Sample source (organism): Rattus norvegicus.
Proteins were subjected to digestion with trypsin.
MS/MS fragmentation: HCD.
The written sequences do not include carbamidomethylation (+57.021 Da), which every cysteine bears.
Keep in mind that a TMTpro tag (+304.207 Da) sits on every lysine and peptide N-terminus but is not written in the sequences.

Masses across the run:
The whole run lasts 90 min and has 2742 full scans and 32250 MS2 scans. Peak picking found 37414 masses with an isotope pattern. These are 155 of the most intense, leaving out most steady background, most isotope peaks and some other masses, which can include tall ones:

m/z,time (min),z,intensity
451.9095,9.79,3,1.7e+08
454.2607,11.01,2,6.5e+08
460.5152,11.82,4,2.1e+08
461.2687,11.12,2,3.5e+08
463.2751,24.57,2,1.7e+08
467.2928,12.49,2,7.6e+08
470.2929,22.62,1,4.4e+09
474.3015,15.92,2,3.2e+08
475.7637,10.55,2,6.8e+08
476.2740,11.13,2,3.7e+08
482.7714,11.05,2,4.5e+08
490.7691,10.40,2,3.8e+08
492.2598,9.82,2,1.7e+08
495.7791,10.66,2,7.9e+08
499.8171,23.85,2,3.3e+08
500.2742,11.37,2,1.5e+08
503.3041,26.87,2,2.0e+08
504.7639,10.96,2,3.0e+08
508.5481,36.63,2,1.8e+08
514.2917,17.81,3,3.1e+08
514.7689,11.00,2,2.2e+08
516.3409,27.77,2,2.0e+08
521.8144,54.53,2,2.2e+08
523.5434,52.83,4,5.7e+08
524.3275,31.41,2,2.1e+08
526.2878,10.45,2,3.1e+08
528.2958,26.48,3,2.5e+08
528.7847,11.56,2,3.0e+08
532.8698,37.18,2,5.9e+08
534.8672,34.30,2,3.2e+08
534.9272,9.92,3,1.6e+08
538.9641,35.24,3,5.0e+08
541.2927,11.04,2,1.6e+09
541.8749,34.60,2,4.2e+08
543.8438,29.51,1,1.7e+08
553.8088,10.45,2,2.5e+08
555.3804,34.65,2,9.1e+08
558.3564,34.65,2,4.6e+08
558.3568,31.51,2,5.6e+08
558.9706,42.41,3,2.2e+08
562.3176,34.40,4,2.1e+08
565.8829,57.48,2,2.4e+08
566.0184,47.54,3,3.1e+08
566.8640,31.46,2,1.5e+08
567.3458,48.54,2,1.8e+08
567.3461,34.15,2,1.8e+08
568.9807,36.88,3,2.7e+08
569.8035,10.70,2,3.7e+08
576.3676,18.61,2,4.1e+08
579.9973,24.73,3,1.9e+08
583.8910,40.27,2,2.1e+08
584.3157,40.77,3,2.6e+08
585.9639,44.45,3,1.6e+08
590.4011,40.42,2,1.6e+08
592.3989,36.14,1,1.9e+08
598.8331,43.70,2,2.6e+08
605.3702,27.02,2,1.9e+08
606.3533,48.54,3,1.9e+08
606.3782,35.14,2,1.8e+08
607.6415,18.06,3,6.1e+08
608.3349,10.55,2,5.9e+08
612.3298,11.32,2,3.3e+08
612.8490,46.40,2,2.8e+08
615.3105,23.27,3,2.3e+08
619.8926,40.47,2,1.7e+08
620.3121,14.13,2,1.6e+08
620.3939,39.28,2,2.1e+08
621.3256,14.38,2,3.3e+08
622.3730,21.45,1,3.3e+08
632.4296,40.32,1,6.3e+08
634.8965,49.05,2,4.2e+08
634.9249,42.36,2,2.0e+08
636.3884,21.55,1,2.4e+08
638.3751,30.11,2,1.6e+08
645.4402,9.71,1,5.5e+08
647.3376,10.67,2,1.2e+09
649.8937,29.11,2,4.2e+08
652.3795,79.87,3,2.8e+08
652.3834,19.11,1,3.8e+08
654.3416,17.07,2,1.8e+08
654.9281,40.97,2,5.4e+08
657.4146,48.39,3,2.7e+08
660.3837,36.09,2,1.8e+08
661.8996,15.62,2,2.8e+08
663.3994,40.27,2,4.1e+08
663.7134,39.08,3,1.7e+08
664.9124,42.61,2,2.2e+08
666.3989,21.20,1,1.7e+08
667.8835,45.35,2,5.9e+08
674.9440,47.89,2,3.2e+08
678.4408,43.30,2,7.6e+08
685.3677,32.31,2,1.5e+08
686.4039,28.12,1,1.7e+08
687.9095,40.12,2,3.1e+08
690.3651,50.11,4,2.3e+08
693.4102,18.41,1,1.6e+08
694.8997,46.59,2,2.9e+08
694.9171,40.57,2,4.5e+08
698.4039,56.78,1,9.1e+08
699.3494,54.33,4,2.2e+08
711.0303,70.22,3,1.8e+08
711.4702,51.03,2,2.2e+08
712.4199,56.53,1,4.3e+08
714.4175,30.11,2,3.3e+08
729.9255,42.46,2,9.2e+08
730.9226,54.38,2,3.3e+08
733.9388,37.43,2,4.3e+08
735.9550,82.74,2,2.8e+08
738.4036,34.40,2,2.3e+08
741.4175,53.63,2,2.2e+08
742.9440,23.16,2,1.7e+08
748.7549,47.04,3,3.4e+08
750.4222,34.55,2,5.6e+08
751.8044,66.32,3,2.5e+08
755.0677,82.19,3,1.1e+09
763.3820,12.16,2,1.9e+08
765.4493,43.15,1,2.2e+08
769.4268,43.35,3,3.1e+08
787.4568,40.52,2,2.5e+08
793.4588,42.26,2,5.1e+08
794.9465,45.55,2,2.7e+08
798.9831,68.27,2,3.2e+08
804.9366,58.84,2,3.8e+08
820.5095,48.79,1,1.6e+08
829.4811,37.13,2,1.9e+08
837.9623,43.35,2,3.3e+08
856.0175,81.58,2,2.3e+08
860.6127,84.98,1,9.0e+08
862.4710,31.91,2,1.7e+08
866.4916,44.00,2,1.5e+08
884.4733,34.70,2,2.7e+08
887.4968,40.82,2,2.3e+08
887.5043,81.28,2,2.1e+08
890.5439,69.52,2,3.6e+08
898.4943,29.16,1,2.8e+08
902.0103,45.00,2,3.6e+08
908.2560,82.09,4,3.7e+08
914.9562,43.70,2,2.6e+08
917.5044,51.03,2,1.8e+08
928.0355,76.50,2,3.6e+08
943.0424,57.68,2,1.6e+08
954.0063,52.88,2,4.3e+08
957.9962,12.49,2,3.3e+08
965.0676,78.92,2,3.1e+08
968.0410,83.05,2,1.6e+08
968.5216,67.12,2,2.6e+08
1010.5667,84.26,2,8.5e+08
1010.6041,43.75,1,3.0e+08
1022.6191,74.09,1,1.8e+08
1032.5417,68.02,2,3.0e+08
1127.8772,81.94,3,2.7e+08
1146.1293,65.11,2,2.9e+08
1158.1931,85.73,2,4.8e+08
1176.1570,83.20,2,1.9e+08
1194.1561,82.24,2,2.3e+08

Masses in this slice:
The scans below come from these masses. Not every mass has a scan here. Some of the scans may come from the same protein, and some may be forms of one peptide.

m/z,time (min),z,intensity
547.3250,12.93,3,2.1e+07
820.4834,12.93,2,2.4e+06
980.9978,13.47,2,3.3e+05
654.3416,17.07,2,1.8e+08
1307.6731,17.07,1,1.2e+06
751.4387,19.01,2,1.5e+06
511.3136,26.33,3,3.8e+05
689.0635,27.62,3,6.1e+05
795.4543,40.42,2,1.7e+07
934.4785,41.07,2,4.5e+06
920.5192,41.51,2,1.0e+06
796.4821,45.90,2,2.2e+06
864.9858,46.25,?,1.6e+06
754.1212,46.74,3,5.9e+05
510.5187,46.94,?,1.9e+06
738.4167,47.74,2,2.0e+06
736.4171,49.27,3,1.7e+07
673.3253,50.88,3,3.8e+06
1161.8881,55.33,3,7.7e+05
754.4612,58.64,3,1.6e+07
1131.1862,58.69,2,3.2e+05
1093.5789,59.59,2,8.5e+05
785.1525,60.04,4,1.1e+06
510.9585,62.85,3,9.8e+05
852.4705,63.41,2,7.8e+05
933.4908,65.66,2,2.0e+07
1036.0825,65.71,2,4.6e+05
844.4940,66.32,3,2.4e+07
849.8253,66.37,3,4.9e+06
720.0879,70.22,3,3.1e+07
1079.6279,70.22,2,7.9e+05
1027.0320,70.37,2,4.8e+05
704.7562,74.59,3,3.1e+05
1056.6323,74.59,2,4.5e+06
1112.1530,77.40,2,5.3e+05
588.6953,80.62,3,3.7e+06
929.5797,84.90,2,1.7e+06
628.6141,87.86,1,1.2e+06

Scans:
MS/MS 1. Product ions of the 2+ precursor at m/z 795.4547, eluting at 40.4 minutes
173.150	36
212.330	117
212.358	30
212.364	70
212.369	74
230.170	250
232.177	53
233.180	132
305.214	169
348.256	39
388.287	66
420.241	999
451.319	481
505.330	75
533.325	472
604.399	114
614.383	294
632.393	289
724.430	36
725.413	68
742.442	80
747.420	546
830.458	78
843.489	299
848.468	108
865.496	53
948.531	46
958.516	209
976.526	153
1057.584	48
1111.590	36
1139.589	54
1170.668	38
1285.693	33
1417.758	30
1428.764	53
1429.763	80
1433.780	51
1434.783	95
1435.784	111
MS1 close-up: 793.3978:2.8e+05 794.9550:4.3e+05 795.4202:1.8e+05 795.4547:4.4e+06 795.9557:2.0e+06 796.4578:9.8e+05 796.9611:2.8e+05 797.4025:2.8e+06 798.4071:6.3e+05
Assignments: y1 +K at 451.319, y2 +Y at 614.383, y3 +Q at 742.442, y4 +T at 843.489, y5 +D at 958.516, y6 +V at 1057.584, y7 +L at 1170.668, b1 +D at 420.241, b2 +L at 533.325, b3 +V at 632.393, b4 +D at 747.420, b5 +T at 848.468, b6 +Q at 976.526, b7 +Y at 1139.589, y3-H2O at 724.430, y3-NH3 at 725.413, b5-H2O at 830.458, a2 at 505.330, a3 at 604.399, a6 at 948.531, a7 at 1111.590, cleaved tag at 305.214
Call: DLVDTQYK 0.99
From: WD repeat and FYVE domain-containing protein 3 (Wdfy3, A0A8I6A7K7)

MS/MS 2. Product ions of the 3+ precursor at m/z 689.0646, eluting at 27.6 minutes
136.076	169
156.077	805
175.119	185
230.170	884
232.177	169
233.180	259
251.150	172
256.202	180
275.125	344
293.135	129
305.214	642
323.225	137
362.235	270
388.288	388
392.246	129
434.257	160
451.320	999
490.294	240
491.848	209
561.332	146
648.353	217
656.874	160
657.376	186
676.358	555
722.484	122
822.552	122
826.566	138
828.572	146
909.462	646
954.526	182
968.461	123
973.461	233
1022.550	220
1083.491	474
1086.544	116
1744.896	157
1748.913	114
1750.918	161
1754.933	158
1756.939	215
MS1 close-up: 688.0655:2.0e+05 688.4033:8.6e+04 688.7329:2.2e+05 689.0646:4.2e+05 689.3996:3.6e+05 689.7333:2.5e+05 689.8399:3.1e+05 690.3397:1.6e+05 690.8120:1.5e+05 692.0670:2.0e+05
Assignments: y1 +K at 451.320, y3++ +VK at 491.848, b1 +G at 362.235, b2 +Q at 490.294, b3 +A at 561.332, b4 +D at 676.358, b6 +YE at 968.461, b7 +D at 1083.491, imm(Y) at 136.076, cleaved tag at 305.214
Call: GQADYEDVKK 0.99
From: Homeobox protein cut-like 1 (Cux1, P53565)

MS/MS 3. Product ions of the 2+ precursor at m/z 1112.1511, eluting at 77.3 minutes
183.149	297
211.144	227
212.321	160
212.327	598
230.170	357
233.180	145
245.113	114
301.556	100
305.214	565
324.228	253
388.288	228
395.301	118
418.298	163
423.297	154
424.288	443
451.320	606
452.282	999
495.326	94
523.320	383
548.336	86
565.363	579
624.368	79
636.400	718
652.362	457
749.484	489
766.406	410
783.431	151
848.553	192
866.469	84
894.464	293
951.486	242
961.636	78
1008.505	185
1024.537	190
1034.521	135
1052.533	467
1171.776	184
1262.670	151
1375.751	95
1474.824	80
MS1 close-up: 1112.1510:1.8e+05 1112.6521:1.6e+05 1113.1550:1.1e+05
Assignments: y1 +K at 451.320, y2 +N at 565.363, y3 +A at 636.400, y4 +I at 749.484, y5 +V at 848.553, y6 +L at 961.636, y8 +PL at 1171.776, b1 +F at 452.282, b2 +A at 523.320, b3 +E at 652.362, b4 +N at 766.406, b5 +Q at 894.464, b6 +G at 951.486, b7 +T at 1052.533, b9 +PL at 1262.670, b10 +L at 1375.751, b11 +V at 1474.824, y2-NH3 at 548.336, b7-H2O at 1034.521, a1 at 424.288, a2 at 495.326, a3 at 624.368, a5 at 866.469, a7 at 1024.537, internal-PL-CO at 183.149, internal-PL at 211.144, internal-PLL at 324.228, internal-PLLV at 423.297, cleaved tag at 305.214
Call: FAENQGTPLLVIANK 0.99
From: ADP ribosylation factor like GTPase 4C (Arl4c, A0A8I6AQK5)

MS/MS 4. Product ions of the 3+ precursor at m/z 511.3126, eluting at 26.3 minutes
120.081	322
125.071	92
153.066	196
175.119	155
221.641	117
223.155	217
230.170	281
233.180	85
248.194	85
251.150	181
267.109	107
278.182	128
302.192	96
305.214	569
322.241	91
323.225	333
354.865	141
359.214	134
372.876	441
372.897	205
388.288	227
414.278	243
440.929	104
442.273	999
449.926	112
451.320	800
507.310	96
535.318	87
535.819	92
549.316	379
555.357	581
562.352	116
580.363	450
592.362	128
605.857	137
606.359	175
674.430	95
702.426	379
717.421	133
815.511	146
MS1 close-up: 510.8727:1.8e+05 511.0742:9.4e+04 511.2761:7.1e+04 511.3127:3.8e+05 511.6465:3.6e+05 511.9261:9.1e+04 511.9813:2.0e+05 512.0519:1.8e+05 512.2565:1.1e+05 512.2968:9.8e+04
Assignments: y1 +K at 451.320, y2 +E at 580.363, y3 +H at 717.421, y3++ at 359.214, b1 +H at 442.273, b1++ at 221.641, b2 +L at 555.357, b2++ at 278.182, b3 +F at 702.426, b4 +L at 815.511, y2-H2O at 562.352, a1 at 414.278, a3 at 674.430, internal-LH-CO at 223.155, internal-LH at 251.150, internal-HE at 267.109, imm(F) at 120.081, cleaved tag at 305.214
Call: HLFLHEK 0.98
From: Guanine nucleotide exchange factor DBS (Mcf2l, Q63406)

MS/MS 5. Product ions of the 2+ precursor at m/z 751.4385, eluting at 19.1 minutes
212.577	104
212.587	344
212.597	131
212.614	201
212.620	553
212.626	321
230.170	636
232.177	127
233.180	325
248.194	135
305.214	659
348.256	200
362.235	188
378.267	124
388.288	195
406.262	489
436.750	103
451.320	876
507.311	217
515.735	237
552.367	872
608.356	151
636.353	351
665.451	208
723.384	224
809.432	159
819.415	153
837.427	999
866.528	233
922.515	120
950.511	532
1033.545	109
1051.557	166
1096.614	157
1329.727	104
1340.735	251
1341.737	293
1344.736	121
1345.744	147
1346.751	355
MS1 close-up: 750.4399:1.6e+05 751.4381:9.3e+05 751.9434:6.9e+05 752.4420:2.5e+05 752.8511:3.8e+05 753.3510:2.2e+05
Assignments: y1 +K at 451.320, y2 +T at 552.367, y3 +I at 665.451, y5 +SN at 866.528, y7 +TE at 1096.614, b1 +T at 406.262, b2 +T at 507.311, b3 +E at 636.353, b4 +S at 723.384, b5 +N at 837.427, b6 +I at 950.511, b7 +T at 1051.557, b5-H2O at 819.415, b7-H2O at 1033.545, a1 at 378.267, a3 at 608.356, a5 at 809.432, a6 at 922.515, cleaved tag at 305.214
Call: TTESNITK 0.99
From: RING-type E3 ubiquitin transferase (Dzip3, D4A1V8)

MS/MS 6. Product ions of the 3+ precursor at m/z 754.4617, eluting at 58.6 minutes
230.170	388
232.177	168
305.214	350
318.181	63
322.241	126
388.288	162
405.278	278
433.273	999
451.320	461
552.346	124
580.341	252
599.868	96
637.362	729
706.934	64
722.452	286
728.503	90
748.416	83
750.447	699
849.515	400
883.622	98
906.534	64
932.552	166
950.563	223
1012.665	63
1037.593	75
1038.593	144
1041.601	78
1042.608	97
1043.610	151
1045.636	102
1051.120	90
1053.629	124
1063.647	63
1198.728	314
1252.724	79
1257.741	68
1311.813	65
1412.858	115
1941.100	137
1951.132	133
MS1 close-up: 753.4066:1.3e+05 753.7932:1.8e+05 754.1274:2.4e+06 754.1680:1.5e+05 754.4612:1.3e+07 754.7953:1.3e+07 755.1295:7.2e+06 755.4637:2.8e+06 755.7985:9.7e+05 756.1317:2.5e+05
Assignments: y1 +K at 451.320, y2 +K at 883.622, y3 +E at 1012.665, y5 +GE at 1198.728, y5++ at 599.868, y6 +I at 1311.813, y7 +T at 1412.858, y7++ at 706.934, b1 +Q at 433.273, b2 +F at 580.341, b3 +G at 637.362, b4 +I at 750.447, b5 +V at 849.515, b6 +T at 950.563, b7 +I at 1063.647, y11-NH3++ at 906.534, b6-H2O at 932.552, b7-H2O at 1045.636, a1 at 405.278, a2 at 552.346, a4 at 722.452, internal-FGI at 318.181, internal-GEEK at 748.416, cleaved tag at 305.214
Call: QFGIVTIGEEKK 0.99
From: Neuronal membrane glycoprotein M6-a (Gpm6a, Q812E9)

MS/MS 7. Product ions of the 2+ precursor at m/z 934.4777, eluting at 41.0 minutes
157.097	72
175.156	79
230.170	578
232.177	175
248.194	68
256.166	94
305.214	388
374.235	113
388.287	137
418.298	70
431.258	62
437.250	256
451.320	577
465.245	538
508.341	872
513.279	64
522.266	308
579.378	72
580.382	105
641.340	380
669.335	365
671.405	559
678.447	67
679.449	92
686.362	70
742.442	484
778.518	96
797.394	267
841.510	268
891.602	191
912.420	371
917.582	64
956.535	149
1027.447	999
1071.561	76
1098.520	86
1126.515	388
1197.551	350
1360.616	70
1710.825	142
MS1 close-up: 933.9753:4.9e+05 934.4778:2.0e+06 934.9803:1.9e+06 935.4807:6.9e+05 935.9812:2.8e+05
Assignments: y1 +K at 451.320, y2 +G at 508.341, y3 +Y at 671.405, y4 +A at 742.442, y5 +V at 841.510, y6 +D at 956.535, y7 +D at 1071.561, b1 +C at 465.245, b2 +G at 522.266, b3 +F at 669.335, b4 +Q at 797.394, b5 +D at 912.420, b6 +D at 1027.447, b7 +V at 1126.515, b8 +A at 1197.551, b9 +Y at 1360.616, a1 at 437.250, a3 at 641.340, a7 at 1098.520, cleaved tag at 305.214
Call: CGFQDDVAYGK 0.99
From: Unconventional myosin-Id (Myo1d, Q63357)

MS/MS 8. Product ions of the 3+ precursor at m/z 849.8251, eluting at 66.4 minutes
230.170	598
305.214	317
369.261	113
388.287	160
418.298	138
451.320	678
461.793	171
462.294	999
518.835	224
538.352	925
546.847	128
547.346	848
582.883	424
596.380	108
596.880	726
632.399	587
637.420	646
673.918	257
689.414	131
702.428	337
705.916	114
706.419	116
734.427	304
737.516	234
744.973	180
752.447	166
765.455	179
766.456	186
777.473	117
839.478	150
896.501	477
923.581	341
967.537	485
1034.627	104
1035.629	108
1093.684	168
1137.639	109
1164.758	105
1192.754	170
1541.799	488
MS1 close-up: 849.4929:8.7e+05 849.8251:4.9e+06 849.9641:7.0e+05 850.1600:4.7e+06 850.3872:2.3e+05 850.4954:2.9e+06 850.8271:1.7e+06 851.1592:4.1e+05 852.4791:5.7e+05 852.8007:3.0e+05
Assignments: y1 +K at 451.320, y2 +S at 538.352, y3 +V at 637.420, y4 +D at 752.447, y5 +S at 839.478, y6 +G at 896.501, y7 +A at 967.537, y9 +GI at 1137.639, b1 +K at 737.516, b1++ at 369.261, b3 +AD at 923.581, b3++ at 462.294, b4++ +I at 518.835, b5 +G at 1093.684, b5++ at 547.346, b6 +V at 1192.754, b6++ at 596.880, b7++ +A at 632.399, b8++ +M[Oxidation] at 705.916, b9++ +G at 734.427, a6 at 1164.758, cleaved tag at 305.214, b8++ M+1 at 706.419
Call: KADIGVAM[Oxidation]GIAGSDVSK 0.99
From: Sodium/potassium-transporting ATPase subunit alpha-3 (Atp1a3, P06687)

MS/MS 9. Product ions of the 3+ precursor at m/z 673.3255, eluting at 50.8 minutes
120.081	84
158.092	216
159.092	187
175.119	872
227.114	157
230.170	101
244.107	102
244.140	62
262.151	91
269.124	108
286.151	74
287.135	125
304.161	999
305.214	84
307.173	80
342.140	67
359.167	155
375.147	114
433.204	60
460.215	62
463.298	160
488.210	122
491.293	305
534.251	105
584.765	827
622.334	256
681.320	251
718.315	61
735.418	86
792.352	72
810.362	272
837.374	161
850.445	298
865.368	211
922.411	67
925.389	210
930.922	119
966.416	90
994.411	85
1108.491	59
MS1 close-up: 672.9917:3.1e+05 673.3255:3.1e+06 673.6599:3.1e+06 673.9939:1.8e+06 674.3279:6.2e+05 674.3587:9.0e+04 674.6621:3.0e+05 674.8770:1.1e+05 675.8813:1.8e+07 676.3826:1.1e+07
Assignments: y1 +R at 175.119, y2 +E at 304.161, y3 +E at 433.204, y4 +T at 534.251, y5 +F at 681.320, y6 +E at 810.362, y7 +D at 925.389, y9++ +SR at 584.765, b1 +W at 491.293, b2 +M at 622.334, b3 +I at 735.418, b4 +D at 850.445, y1-NH3 at 158.092, y2-H2O at 286.151, y2-NH3 at 287.135, y6-H2O at 792.352, a1 at 463.298, internal-SR at 244.140, internal-DSR at 359.167, internal-SRDE at 488.210, imm(F) at 120.081, imm(W) at 159.092, cleaved tag at 305.214
Call: WMIDSRDEFTEER 0.99
From: Succinate dehydrogenase [ubiquinone] iron-sulfur subunit, mitochondrial (Sdhb, P21913)

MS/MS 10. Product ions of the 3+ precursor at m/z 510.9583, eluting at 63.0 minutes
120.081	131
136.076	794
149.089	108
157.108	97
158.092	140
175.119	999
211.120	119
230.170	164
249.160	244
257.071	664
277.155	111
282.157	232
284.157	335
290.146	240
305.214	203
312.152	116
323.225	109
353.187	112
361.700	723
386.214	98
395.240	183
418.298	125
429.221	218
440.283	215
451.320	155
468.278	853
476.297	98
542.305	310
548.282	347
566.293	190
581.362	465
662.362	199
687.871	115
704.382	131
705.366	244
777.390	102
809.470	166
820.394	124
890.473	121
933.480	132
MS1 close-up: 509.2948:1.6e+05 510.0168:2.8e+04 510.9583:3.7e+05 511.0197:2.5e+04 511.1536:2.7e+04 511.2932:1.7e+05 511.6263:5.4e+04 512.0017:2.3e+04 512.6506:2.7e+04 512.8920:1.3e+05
Assignments: y1 +R at 175.119, y2 +D at 290.146, y5++ +YLR at 361.700, b1 +Y at 468.278, b2 +I at 581.362, b4 +LD at 809.470, y1-H2O at 157.108, y1-NH3 at 158.092, y3-NH3 at 429.221, y4-NH3 at 542.305, y5-H2O at 704.382, y5-NH3 at 705.366, y5-NH3++ at 353.187, y6-NH3 at 820.394, y7-NH3 at 933.480, a1 at 440.283, internal-YL-CO at 249.160, internal-YL at 277.155, internal-DYLR at 548.282, imm(Y) at 136.076, cleaved tag at 305.214
Call: YILDYLRDR 0.99
From: Potassium channel tetramerization domain containing 16 (Kctd16, A0ABK0M5I7)

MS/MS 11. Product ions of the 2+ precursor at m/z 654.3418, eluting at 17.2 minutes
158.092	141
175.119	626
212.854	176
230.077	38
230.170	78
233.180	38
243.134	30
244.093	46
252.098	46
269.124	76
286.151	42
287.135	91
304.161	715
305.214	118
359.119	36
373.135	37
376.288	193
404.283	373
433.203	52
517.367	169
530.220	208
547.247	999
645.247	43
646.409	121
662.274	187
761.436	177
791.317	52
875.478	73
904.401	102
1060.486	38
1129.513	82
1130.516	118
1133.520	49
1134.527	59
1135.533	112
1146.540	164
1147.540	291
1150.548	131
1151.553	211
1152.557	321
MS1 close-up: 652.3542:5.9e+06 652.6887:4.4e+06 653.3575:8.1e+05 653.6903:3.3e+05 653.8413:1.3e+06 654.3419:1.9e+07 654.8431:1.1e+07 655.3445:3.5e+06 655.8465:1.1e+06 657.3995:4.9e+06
Assignments: y1 +R at 175.119, y2 +E at 304.161, y3 +E at 433.203, y4 +N at 547.247, y5 +D at 662.274, y6 +E at 791.317, y7 +L at 904.401, b1 +V at 404.283, b2 +L at 517.367, b3 +E at 646.409, b4 +D at 761.436, b5 +N at 875.478, y1-NH3 at 158.092, y2-H2O at 286.151, y2-NH3 at 287.135, y4-NH3 at 530.220, y5-NH3 at 645.247, a1 at 376.288, internal-DN at 230.077, internal-LE at 243.134, internal-NE at 244.093, internal-EDN at 359.119, internal-NEE at 373.135, cleaved tag at 305.214
Call: VLEDNEER 0.99
From: Glutamate decarboxylase 2 (Gad2, Q05683)

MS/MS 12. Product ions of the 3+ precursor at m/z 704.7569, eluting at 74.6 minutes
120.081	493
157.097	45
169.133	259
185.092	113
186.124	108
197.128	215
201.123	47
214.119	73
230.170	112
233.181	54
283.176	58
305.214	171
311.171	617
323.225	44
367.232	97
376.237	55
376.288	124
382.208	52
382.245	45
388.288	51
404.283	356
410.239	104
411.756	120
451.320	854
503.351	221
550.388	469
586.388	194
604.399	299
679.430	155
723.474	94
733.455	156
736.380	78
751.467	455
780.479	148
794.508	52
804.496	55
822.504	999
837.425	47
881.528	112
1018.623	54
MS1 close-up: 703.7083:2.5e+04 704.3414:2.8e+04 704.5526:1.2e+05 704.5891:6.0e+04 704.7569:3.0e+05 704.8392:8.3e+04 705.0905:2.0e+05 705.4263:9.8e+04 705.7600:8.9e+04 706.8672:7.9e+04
Assignments: y1 +K at 451.320, y2 +V at 550.388, y3 +E at 679.430, y4 +T at 780.479, y5 +T at 881.528, b1 +V at 404.283, b2 +V at 503.351, b3 +T at 604.399, b4 +F at 751.467, b5 +A at 822.504, b7 +PV at 1018.623, b3-H2O at 586.388, b4-H2O at 733.455, b5-H2O at 804.496, a1 at 376.288, a4 at 723.474, a5 at 794.508, internal-PV-CO at 169.133, internal-VN-CO at 186.124, internal-PV at 197.128, internal-VT at 201.123, internal-VN at 214.119, internal-PVN at 311.171, internal-APVN at 382.208, internal-PVNV at 410.239, imm(F) at 120.081, cleaved tag at 305.214
Call: VVTFAPVNVTTEVK 0.99
From: Elongation factor 1-alpha 1 (Eef1a1, P62630)

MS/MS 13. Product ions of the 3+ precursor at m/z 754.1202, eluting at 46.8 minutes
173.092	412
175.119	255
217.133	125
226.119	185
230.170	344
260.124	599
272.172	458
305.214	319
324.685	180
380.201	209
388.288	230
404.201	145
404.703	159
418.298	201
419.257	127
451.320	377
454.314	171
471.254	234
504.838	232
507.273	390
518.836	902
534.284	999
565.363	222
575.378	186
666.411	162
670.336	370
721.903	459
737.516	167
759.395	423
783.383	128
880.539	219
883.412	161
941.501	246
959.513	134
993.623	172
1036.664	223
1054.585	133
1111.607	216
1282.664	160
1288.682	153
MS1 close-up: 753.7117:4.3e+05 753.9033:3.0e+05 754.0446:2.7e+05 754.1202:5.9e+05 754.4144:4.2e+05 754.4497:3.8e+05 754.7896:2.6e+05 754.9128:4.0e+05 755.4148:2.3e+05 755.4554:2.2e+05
Assignments: y1 +K at 451.320, y2 +N at 565.363, y3 +T at 666.411, y7 at 1111.607, b1 +K at 737.516, b3++ +VA at 454.314, b4 +E at 1036.664, b4++ at 518.836, b5++ +I at 575.378, cleaved tag at 305.214
Call: KVAEIPFNSTNK 0.99
From: Sodium/potassium-transporting ATPase subunit alpha-3 (Atp1a3, P06687) (or a close relative)

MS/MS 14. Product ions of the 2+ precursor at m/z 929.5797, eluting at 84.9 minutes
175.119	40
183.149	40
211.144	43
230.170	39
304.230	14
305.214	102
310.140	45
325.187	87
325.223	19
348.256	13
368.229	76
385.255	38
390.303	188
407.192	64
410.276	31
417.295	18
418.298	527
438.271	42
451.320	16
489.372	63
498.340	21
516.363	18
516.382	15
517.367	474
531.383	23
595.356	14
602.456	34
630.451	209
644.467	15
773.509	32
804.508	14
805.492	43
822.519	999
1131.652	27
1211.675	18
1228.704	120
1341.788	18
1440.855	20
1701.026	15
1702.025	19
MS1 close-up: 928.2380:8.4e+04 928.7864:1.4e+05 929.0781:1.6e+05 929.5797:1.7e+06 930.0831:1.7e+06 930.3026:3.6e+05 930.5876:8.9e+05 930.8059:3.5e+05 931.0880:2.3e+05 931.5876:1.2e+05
Assignments: y1 +R at 175.119, y3 +PL at 385.255, y4 +L at 498.340, y7 +PLN at 822.519, y10 +PPD at 1131.652, y11 +P at 1228.704, y12 +L at 1341.788, y13 +V at 1440.855, b1 +L at 418.298, b2 +V at 517.367, b3 +L at 630.451, y3-NH3 at 368.229, y5-NH3 at 595.356, y7-NH3 at 805.492, y11-NH3 at 1211.675, a1 at 390.303, a2 at 489.372, a3 at 602.456, internal-LP-CO at 183.149, internal-LP at 211.144, internal-PPD at 310.140, internal-PLN at 325.187, internal-PPPD at 407.192, internal-PLNL at 438.271, cleaved tag at 305.214
Call: LVLPPPDPLNLPLR 0.99
From: SKI2 subunit of superkiller complex (Skic2, A0ABK0KVJ4)

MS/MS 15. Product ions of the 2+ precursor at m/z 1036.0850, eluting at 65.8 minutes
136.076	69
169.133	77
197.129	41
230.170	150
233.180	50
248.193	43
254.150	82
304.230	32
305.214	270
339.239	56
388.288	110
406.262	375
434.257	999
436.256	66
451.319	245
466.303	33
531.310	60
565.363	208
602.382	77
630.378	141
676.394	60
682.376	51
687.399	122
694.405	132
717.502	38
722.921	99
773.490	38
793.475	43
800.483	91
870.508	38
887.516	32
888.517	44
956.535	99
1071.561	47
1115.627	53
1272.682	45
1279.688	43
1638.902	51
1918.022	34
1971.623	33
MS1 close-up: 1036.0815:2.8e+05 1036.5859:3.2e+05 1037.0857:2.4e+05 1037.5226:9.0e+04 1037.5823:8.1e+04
Assignments: y1 +K at 451.319, y2 +N at 565.363, y3 +E at 694.405, y4 +V at 793.475, y5 +Y at 956.535, y6 +D at 1071.561, b1 +E at 434.257, b2 +P at 531.310, b3 +V at 630.378, b4 +G at 687.399, b5 +L at 800.483, b6 +S at 887.516, b8 +ID at 1115.627, y3-H2O at 676.394, a1 at 406.262, a3 at 602.382, internal-PV-CO at 169.133, internal-PV at 197.129, internal-PVG at 254.150, imm(Y) at 136.076, cleaved tag at 305.214
Call: EPVGLSIDYVENK 0.99
From: LDL receptor related protein 1B (Lrp1b, F1M443)

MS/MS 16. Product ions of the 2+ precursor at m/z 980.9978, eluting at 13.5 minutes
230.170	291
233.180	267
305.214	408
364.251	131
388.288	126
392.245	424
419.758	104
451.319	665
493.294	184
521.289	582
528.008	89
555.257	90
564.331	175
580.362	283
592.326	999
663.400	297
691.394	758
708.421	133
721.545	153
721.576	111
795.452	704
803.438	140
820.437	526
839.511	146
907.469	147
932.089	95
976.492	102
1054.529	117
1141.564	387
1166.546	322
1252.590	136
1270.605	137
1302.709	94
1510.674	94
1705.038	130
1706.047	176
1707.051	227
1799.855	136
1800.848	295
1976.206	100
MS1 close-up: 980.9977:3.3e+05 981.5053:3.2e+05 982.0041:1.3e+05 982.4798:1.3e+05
Assignments: y1 +K at 451.319, y2 +E at 580.362, y3 +Q at 708.421, y4 +S at 795.452, y7 +SGD at 1054.529, y8 +S at 1141.564, y9 +E at 1270.605, b1 +S at 392.245, b2 +E at 521.289, b3 +A at 592.326, b4 +V at 691.394, b5 +E at 820.437, b6 +S at 907.469, b9 +SGD at 1166.546, b12 +SQE at 1510.674, y9-H2O at 1252.590, b7-H2O at 976.492, a1 at 364.251, a2 at 493.294, a3 at 564.331, a4 at 663.400, cleaved tag at 305.214
Call: SEAVESSGDSQEK 0.99
From: Telomere-associated protein RIF1 (Rif1, A0A8I6AHX2)

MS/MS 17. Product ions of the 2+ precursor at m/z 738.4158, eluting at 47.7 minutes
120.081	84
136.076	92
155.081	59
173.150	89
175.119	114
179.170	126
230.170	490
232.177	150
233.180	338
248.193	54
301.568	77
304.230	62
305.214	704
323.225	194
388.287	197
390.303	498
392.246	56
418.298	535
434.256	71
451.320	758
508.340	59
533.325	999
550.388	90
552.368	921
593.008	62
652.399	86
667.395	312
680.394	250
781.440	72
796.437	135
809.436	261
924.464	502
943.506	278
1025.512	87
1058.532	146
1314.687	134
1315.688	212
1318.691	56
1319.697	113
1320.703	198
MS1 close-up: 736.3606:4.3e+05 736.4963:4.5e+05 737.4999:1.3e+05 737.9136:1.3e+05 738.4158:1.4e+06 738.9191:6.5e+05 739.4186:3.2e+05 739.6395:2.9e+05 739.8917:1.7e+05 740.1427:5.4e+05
Assignments: y1 +K at 451.320, y2 +T at 552.368, y3 +D at 667.395, y4 +E at 796.437, y5 +F at 943.506, y6 +D at 1058.532, b1 +L at 418.298, b2 +D at 533.325, b3 +F at 680.394, b4 +E at 809.436, b5 +D at 924.464, b6 +T at 1025.512, a1 at 390.303, a3 at 652.399, a4 at 781.440, imm(F) at 120.081, cleaved tag at 305.214
Call: LDFEDTK 0.99
From: Protocadherin gamma-C3 (Pcdhgc3, I6LBX8)

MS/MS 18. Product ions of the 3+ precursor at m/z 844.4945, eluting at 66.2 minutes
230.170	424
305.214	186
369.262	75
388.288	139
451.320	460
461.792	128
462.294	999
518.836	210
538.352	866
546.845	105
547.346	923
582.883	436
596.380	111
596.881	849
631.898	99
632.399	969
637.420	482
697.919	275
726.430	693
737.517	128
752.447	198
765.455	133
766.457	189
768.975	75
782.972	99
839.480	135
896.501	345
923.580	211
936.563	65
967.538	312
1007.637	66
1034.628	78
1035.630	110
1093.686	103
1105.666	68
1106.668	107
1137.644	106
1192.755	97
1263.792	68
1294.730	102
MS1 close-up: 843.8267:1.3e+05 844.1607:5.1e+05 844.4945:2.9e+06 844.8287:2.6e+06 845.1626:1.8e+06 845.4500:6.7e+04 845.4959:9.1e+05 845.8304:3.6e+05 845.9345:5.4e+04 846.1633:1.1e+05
Relative to scan 8, the neutral mass is about 15.99 Da lighter. Recurring here: that scan's y1, y2, y3, y4, y5, y6, y7 and y9. Moved by the same mass, divided by the ion's charge: scan 8's b8++ to 697.919, b9++ to 726.430.
Assignments: y1 +K at 451.320, y2 +S at 538.352, y3 +V at 637.420, y4 +D at 752.447, y5 +S at 839.480, y6 +G at 896.501, y7 +A at 967.538, y9 +GI at 1137.644, b1 +K at 737.517, b1++ at 369.262, b3 +AD at 923.580, b3++ at 462.294, b4++ +I at 518.836, b5 +G at 1093.686, b5++ at 547.346, b6 +V at 1192.755, b6++ at 596.881, b7 +A at 1263.792, b7++ at 632.399, b8++ +M at 697.919, b9++ +G at 726.430, b10++ +I at 782.972, cleaved tag at 305.214
Call: KADIGVAMGIAGSDVSK 0.99
From: Sodium/potassium-transporting ATPase subunit alpha-3 (Atp1a3, P06687)

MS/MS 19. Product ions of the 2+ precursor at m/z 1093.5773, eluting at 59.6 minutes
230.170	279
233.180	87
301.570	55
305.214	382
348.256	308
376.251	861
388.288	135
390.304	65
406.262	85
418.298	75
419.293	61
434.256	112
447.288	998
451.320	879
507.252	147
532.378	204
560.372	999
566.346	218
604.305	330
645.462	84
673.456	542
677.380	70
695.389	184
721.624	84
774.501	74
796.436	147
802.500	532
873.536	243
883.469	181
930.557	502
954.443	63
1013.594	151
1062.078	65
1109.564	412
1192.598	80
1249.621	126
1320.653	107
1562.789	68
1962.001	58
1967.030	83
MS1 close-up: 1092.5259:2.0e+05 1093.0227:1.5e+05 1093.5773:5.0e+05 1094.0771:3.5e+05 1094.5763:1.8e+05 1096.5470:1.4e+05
Assignments: y1 +K at 451.320, y2 +D at 566.346, y3 +E at 695.389, y4 +T at 796.436, y5 +S at 883.469, y7 +PE at 1109.564, b1 +A at 376.251, b2 +A at 447.288, b3 +L at 560.372, b4 +L at 673.456, b5 +E at 802.500, b6 +A at 873.536, b7 +G at 930.557, y3-H2O at 677.380, y8-CH4SO at 1192.598, y9-CH4SO at 1249.621, y10-CH4SO at 1320.653, y12-CH4SO at 1562.789, b8-CH4SO at 1013.594, a1 at 348.256, a2 at 419.293, a3 at 532.378, a4 at 645.462, a5 at 774.501, cleaved tag at 305.214
Call: AALLEAGM[Oxidation]PESTEDK 0.99
From: (E3-independent) E2 ubiquitin-conjugating enzyme (Ube2o, A0A8I6A0W6)

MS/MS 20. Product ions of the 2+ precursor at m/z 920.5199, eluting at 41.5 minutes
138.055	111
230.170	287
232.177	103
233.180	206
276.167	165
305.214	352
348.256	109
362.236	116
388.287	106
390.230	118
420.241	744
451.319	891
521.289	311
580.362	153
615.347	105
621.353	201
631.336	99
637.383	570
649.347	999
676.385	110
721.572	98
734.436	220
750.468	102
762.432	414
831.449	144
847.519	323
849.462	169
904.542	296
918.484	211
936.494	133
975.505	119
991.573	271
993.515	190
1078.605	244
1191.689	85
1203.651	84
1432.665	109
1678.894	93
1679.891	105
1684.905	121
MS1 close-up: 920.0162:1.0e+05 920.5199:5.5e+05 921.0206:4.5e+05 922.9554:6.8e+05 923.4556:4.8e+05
Assignments: y1 +K at 451.319, y2 +E at 580.362, y3 +G at 637.383, y4 +L at 750.468, y5 +P at 847.519, y6 +G at 904.542, y7 +S at 991.573, y8 +S at 1078.605, y9 +L at 1191.689, b1 +D at 420.241, b2 +T at 521.289, b3 +Q at 649.347, b4 +L at 762.432, b5 +S at 849.462, b6 +S at 936.494, b7 +G at 993.515, b9 +PL at 1203.651, b3-H2O at 631.336, b5-H2O at 831.449, b6-H2O at 918.484, b7-H2O at 975.505, a3 at 621.353, a4 at 734.436, cleaved tag at 305.214
Call: DTQLSSGPLGEK 0.99
From: Inhibitory synaptic factor 2A (Insyn2a, A0ABK0LF46)

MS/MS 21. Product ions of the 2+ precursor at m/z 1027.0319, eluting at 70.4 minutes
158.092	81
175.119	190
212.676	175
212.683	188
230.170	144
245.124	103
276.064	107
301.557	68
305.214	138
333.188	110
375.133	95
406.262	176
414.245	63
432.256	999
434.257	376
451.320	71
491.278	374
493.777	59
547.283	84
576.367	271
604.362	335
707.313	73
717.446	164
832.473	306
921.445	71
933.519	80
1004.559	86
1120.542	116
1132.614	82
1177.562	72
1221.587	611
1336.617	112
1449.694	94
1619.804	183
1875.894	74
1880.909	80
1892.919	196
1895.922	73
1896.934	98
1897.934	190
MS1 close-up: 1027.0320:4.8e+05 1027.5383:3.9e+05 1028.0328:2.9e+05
Assignments: y1 +R at 175.119, y3 +AS at 333.188, y4 +V at 432.256, y5 +D at 547.283, y6 +C at 707.313, y8 +TI at 921.445, y10 +AQ at 1120.542, y11 +T at 1221.587, y12 +D at 1336.617, y13 +L at 1449.694, y15 +GI at 1619.804, b1 +E at 434.257, b2 +G at 491.278, b3 +I at 604.362, b4 +L at 717.446, b5 +D at 832.473, b6 +T at 933.519, b7 +A at 1004.559, b8 +Q at 1132.614, y1-NH3 at 158.092, y2-NH3 at 245.124, y4-H2O at 414.245, a1 at 406.262, a3 at 576.367, internal-CD at 276.064, internal-CDV at 375.133, cleaved tag at 305.214
Call: EGILDTAQTICDVASR 0.99
From: Autophagy related 2A (Atg2a, A0A8I6A310)

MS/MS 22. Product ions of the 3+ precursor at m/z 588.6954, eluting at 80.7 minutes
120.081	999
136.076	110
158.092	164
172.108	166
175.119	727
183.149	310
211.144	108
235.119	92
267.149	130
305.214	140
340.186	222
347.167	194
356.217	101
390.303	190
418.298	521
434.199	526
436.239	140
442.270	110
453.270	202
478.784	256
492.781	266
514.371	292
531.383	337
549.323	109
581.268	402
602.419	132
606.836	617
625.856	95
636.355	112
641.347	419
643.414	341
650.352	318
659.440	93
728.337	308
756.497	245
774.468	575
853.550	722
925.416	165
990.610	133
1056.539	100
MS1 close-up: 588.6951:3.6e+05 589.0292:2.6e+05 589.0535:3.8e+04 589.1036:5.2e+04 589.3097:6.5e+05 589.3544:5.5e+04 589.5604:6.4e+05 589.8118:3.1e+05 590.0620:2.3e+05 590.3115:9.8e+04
Assignments: y1 +R at 175.119, y4 +LLL at 514.371, y5 +E at 643.414, y6 +I at 756.497, y7 +P at 853.550, y8 +H at 990.610, b1 +L at 418.298, b2 +L at 531.383, b3 +A at 602.419, b4 +G at 659.440, b5 +D at 774.468, b9++ at 625.856, y1-NH3 at 158.092, a1 at 390.303, internal-PI-CO at 183.149, internal-PI at 211.144, internal-HP at 235.119, internal-PIE at 340.186, internal-IEL at 356.217, internal-PIEL at 453.270, cleaved tag at 305.214
Call: LLAGDHPIELLLR 0.99
From: SPARC-like protein 1 (Sparcl1, P24054)

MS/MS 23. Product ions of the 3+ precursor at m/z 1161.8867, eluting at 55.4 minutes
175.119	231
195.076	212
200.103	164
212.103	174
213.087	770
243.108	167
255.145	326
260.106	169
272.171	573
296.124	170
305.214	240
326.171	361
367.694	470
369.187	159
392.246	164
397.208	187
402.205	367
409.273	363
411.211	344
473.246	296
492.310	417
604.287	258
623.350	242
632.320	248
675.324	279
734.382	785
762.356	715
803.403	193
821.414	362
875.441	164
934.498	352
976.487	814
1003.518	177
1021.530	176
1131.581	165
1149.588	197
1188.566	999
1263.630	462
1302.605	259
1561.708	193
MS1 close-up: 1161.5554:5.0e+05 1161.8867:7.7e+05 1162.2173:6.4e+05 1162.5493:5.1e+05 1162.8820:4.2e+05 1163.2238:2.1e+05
Assignments: y1 +R at 175.119, y2 +P at 272.171, y4 +SN at 473.246, y5 +M at 604.287, y6 +A at 675.324, y7 +S at 762.356, y8 +L at 875.441, y9 +T at 976.487, y11 +PD at 1188.566, y12 +N at 1302.605, y14 +MQ at 1561.708, b1 +S at 392.246, y2-NH3 at 255.145, y3-NH3 at 369.187, b4-CH4SO at 734.382, b5-CH4SO at 821.414, b6-CH4SO at 934.498, b7-CH4SO at 1021.530, b8-CH4SO at 1149.588, b9-CH4SO at 1263.630, internal-AQ at 200.103, internal-NP at 212.103, internal-PD at 213.087, internal-QN at 243.108, internal-QM at 260.106, internal-PDL at 326.171, internal-PDLA at 397.208, cleaved tag at 305.214
Call: SMM[Oxidation]QSLSQNPDLAAQMQNPDTLSAMSNPR 0.55 or SM[Oxidation]MQSLSQNPDLAAQMQNPDTLSAMSNPR 0.30
Positional isomers that this scan does not fully resolve.
From: Ubiquilin 1, isoform CRA_b (Ubqln1, A6KAL1)

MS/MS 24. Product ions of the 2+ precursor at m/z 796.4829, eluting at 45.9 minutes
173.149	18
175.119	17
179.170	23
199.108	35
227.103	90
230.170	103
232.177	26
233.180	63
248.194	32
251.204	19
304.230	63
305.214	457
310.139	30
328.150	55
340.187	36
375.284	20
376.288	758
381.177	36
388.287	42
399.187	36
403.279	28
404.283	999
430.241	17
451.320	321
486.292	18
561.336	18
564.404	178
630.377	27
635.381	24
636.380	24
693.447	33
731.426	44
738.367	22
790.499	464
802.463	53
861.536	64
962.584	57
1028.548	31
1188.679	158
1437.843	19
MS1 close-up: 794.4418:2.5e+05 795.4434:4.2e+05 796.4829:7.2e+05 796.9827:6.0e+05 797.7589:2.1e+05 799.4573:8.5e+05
Assignments: y1 +K at 451.320, y2 +L at 564.404, y3 +E at 693.447, y4 +P at 790.499, y5 +A at 861.536, y6 +T at 962.584, y8 +PE at 1188.679, b1 +V at 404.283, b3 +PE at 630.377, b4 +T at 731.426, b5 +A at 802.463, a1 at 376.288, internal-PE-CO at 199.108, internal-PE at 227.103, internal-PET-H2O at 310.139, internal-PET at 328.150, internal-PEL at 340.187, internal-PETA at 399.187, cleaved tag at 305.214
Call: VPETAPELK 0.99
From: E3 ubiquitin-protein ligase (Ubr3, D4A7F0)

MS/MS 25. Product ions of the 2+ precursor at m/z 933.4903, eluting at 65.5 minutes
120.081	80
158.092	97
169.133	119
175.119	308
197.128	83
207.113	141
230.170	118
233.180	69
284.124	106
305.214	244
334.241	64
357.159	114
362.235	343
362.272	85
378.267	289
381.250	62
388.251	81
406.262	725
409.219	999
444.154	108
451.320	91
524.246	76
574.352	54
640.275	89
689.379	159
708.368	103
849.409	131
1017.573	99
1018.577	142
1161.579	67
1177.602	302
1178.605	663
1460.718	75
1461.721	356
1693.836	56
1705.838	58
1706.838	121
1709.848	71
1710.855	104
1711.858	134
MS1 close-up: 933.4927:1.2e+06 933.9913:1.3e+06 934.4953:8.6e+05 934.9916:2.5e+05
Assignments: y1 +R at 175.119, y3 +SF at 409.219, y4 +D at 524.246, y6 +AI at 708.368, y9 +PVI at 1017.573, y10 +C at 1177.602, y13 +PAD at 1460.718, b1 +T at 406.262, b3 +PA at 574.352, b4 +D at 689.379, b5 +C at 849.409, y1-NH3 at 158.092, a1 at 378.267, internal-PV-CO at 169.133, internal-PV at 197.128, internal-PAD at 284.124, internal-CPV at 357.159, internal-PVIA at 381.250, internal-PADC at 444.154, internal-PADCPV at 640.275, imm(F) at 120.081, cleaved tag at 305.214
Call: TPADCPVIAIDSFR 0.99
From: Endoplasmic reticulum resident protein 44 (Erp44, A6KJF6)

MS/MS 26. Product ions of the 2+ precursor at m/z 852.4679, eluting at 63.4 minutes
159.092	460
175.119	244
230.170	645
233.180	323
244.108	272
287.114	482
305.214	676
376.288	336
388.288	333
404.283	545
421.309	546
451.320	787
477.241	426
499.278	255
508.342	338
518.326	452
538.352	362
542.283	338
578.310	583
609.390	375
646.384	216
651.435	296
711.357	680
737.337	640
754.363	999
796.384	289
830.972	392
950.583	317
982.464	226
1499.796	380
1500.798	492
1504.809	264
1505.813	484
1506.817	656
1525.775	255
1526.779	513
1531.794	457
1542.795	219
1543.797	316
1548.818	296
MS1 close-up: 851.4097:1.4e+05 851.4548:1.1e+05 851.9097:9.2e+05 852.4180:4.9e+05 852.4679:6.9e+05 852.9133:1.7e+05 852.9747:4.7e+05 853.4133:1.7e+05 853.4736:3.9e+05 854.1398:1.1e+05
Assignments: y1 +K at 451.320, y2 +G at 508.342, y3 +T at 609.390, b3 +TGD at 578.310, b5 +MS at 796.384, b6 +W at 982.464, imm(W) at 159.092, cleaved tag at 305.214
Call: TGDMSWLTGK 0.99
From: Apoptosis-inducing factor 3 (Aifm3, D3ZF03)

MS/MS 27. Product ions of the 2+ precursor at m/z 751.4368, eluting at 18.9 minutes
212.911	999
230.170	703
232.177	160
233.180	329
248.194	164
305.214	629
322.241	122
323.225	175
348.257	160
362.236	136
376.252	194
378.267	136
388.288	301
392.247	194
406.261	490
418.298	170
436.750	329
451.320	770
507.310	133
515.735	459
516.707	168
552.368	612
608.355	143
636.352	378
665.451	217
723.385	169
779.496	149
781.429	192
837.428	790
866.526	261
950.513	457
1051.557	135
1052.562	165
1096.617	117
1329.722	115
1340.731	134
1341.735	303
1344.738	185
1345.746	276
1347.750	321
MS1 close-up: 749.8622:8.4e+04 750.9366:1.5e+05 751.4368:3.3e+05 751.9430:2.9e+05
The same precursor as scan 5 and at about the same time. The peaks in common include that scan's b5, b6, b7, y1, y2, y3, y5 and y7.
Assignments: y1 +K at 451.320, y2 +T at 552.368, y3 +I at 665.451, y4 +N at 779.496, y5 +S at 866.526, y7 +TE at 1096.617, b1 +T at 406.261, b2 +T at 507.310, b3 +E at 636.352, b4 +S at 723.385, b5 +N at 837.428, b6 +I at 950.513, b7 +T at 1051.557, a1 at 378.267, a3 at 608.355, cleaved tag at 305.214, b7 M+1 at 1052.562
Call: TTESNITK 0.99
From: RING-type E3 ubiquitin transferase (Dzip3, D4A1V8)

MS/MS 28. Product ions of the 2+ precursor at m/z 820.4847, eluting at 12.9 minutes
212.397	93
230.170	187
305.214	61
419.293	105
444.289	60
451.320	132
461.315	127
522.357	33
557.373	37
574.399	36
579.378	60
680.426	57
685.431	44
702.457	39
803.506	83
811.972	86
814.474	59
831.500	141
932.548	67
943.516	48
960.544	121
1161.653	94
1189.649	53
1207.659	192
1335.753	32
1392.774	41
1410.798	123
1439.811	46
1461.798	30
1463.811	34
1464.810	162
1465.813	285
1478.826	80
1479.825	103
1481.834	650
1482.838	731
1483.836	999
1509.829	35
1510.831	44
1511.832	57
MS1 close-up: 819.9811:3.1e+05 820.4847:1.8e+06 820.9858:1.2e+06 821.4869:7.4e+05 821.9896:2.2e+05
Assignments: y1 +K at 451.320, y2 +A at 522.357, y3 +G at 579.378, y4 +T at 680.426, b1 +R at 461.315, b2 +L at 574.399, b3 +Q at 702.457, b4 +E at 831.500, b5 +E at 960.544, b8 +TGA at 1189.649, y8-H2O at 1161.653, b2-NH3 at 557.373, b3-NH3 at 685.431, b4-NH3 at 814.474, b5-NH3 at 943.516, a4 at 803.506, a5 at 932.548, precursor-NH3++ at 811.972, cleaved tag at 305.214
Call: RLQEETGAK 0.99
From: KH domain-containing, RNA-binding, signal transduction-associated protein 1 (Khdrbs1, Q91V33) (or a close relative)

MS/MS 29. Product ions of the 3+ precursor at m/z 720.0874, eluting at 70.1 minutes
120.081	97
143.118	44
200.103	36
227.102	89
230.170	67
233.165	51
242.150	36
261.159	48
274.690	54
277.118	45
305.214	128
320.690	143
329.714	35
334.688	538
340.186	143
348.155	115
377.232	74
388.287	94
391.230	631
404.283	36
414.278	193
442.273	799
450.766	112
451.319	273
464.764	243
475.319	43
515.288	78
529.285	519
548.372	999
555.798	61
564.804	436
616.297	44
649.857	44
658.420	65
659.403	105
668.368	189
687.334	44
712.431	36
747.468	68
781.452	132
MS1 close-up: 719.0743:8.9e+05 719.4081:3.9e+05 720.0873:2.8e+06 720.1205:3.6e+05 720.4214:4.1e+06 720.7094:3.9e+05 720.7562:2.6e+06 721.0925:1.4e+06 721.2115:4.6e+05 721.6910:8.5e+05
Assignments: y1 +K at 451.319, y2 +P at 548.372, y2++ at 274.690, y4 +AQ at 747.468, b1 +H at 442.273, b3 +PE at 668.368, b3++ at 334.688, b4 +L at 781.452, b4++ at 391.230, b5++ +F at 464.764, b6++ +E at 529.285, b7++ +A at 564.804, b9++ +LG at 649.857, y3-H2O at 658.420, y3-NH3 at 659.403, b2-H2O++ at 261.159, b7-H2O++ at 555.798, a1 at 414.278, internal-AQ at 200.103, internal-PE at 227.102, internal-ALG at 242.150, internal-FE at 277.118, internal-PEL at 340.186, internal-FEA at 348.155, internal-PELFE at 616.297, internal-PELFEA at 687.334, imm(F) at 120.081, cleaved tag at 305.214
Call: HPELFEALGIAQPK 0.99
From: 26S proteasome regulatory subunit 8 (Psmc5, P62198)

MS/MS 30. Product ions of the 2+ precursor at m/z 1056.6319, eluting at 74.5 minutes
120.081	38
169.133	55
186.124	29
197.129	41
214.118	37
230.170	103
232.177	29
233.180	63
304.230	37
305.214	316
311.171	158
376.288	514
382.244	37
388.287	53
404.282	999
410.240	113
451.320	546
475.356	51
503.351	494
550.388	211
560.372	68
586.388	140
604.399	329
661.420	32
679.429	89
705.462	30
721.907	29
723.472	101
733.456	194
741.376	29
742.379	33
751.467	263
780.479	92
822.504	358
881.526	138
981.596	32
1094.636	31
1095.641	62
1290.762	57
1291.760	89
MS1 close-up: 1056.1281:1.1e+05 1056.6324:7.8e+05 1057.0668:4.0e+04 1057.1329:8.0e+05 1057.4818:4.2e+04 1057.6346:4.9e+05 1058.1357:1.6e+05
The same neutral mass as scan 12, at another charge and at about the same time. Recurring here: scan 12's b3, b4, b5, y1, y2, y3, y4 and y5.
Assignments: y1 +K at 451.320, y2 +V at 550.388, y3 +E at 679.429, y4 +T at 780.479, y5 +T at 881.526, y7 +NV at 1094.636, y9 +PV at 1290.762, b1 +V at 404.282, b2 +V at 503.351, b3 +T at 604.399, b4 +F at 751.467, b5 +A at 822.504, y3-H2O at 661.420, b3-H2O at 586.388, b4-H2O at 733.456, a1 at 376.288, a2 at 475.356, a4 at 723.472, internal-PV-CO at 169.133, internal-VN-CO at 186.124, internal-PV at 197.129, internal-VN at 214.118, internal-PVN at 311.171, internal-PVNV at 410.240, imm(F) at 120.081, cleaved tag at 305.214, y9 M+1 at 1291.760
Call: VVTFAPVNVTTEVK 0.99
From: Elongation factor 1-alpha 1 (Eef1a1, P62630)

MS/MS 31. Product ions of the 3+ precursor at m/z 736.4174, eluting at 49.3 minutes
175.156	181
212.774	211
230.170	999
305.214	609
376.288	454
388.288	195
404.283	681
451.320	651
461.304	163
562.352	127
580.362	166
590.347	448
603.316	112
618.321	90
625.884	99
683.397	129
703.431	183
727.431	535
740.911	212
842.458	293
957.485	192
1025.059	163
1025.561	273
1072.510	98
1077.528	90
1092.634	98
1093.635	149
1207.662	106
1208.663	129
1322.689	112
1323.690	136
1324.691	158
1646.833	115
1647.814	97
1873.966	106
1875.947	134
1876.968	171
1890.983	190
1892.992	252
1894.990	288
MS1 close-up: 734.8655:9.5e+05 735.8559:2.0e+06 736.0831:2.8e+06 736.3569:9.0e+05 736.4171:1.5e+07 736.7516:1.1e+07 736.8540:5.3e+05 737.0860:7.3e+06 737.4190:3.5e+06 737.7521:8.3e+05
Assignments: y1 +K at 451.320, y2 +E at 580.362, y3 +F at 727.431, y4 +D at 842.458, y5 +D at 957.485, y6 +D at 1072.510, b1 +V at 404.283, b2 +G at 461.304, b3 +E at 590.347, b4 +L at 703.431, b6++ +KD at 625.884, b7++ +D at 683.397, b8++ +D at 740.911, a1 at 376.288, a3 at 562.352, cleaved tag at 305.214
Call: VGELKDDDFEK 0.99
From: Dual specificity mitogen-activated protein kinase kinase 1 (Map2k1, Q01986)

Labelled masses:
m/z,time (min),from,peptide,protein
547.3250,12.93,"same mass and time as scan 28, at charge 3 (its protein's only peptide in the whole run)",RLQEETGAK,Khdrbs1 (or a close relative) (rests on one peptide)
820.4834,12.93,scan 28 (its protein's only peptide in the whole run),RLQEETGAK,Khdrbs1 (or a close relative) (rests on one peptide)
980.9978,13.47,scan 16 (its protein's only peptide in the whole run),SEAVESSGDSQEK,Rif1 (rests on one peptide)
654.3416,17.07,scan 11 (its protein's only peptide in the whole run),VLEDNEER,Gad2 (rests on one peptide)
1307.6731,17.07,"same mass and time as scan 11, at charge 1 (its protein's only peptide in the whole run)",VLEDNEER,Gad2 (rests on one peptide)
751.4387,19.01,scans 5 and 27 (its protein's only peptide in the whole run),TTESNITK,Dzip3 (rests on one peptide)
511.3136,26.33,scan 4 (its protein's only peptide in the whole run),HLFLHEK,Mcf2l (rests on one peptide)
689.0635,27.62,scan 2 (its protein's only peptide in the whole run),GQADYEDVKK,Cux1 (rests on one peptide)
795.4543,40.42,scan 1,DLVDTQYK,Wdfy3
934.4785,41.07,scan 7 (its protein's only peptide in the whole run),CGFQDDVAYGK,Myo1d (rests on one peptide)
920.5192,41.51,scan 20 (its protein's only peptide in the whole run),DTQLSSGPLGEK,Insyn2a (rests on one peptide)
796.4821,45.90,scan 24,VPETAPELK,Ubr3
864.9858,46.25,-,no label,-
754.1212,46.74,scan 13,KVAEIPFNSTNK,Atp1a3 (or a close relative)
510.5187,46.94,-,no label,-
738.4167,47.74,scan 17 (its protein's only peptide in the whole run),LDFEDTK,Pcdhgc3 (rests on one peptide)
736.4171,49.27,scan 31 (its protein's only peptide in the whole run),VGELKDDDFEK,Map2k1 (rests on one peptide)
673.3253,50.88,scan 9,WMIDSRDEFTEER,Sdhb
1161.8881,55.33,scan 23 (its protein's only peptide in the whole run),SMM[Oxidation]QSLSQNPDLAAQMQNPDTLSAMSNPR (site uncertain),Ubqln1 (rests on one peptide)
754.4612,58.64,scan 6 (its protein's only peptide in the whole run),QFGIVTIGEEKK,Gpm6a (rests on one peptide)
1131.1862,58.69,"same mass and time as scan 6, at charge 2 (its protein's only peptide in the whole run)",QFGIVTIGEEKK,Gpm6a (rests on one peptide)
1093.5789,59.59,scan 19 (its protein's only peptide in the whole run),AALLEAGM[Oxidation]PESTEDK,Ube2o (rests on one peptide)
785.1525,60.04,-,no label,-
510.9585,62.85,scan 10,YILDYLRDR,Kctd16
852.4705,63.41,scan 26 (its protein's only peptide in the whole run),TGDMSWLTGK,Aifm3 (rests on one peptide)
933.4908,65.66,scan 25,TPADCPVIAIDSFR,Erp44
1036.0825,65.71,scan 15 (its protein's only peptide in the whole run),EPVGLSIDYVENK,Lrp1b (rests on one peptide)
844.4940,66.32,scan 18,KADIGVAMGIAGSDVSK,Atp1a3
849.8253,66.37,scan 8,KADIGVAM[Oxidation]GIAGSDVSK,Atp1a3
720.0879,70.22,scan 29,HPELFEALGIAQPK,Psmc5
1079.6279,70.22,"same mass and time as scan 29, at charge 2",HPELFEALGIAQPK,Psmc5
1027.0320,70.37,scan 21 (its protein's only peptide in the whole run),EGILDTAQTICDVASR,Atg2a (rests on one peptide)
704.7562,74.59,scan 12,VVTFAPVNVTTEVK,Eef1a1
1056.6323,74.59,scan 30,VVTFAPVNVTTEVK,Eef1a1
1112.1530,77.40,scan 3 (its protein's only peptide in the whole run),FAENQGTPLLVIANK,Arl4c (rests on one peptide)
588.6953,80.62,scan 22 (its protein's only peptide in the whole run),LLAGDHPIELLLR,Sparcl1 (rests on one peptide)
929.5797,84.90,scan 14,LVLPPPDPLNLPLR,Skic2
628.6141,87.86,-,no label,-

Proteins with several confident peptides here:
- Scans 8, 13 and 18: 2 peptides of Sodium/potassium-transporting ATPase subunit alpha-3 (Atp1a3, P06687). These scans cover residues 466-477 and 717-733 of its 1013 residues. 1 of the peptides could also come from a close relative.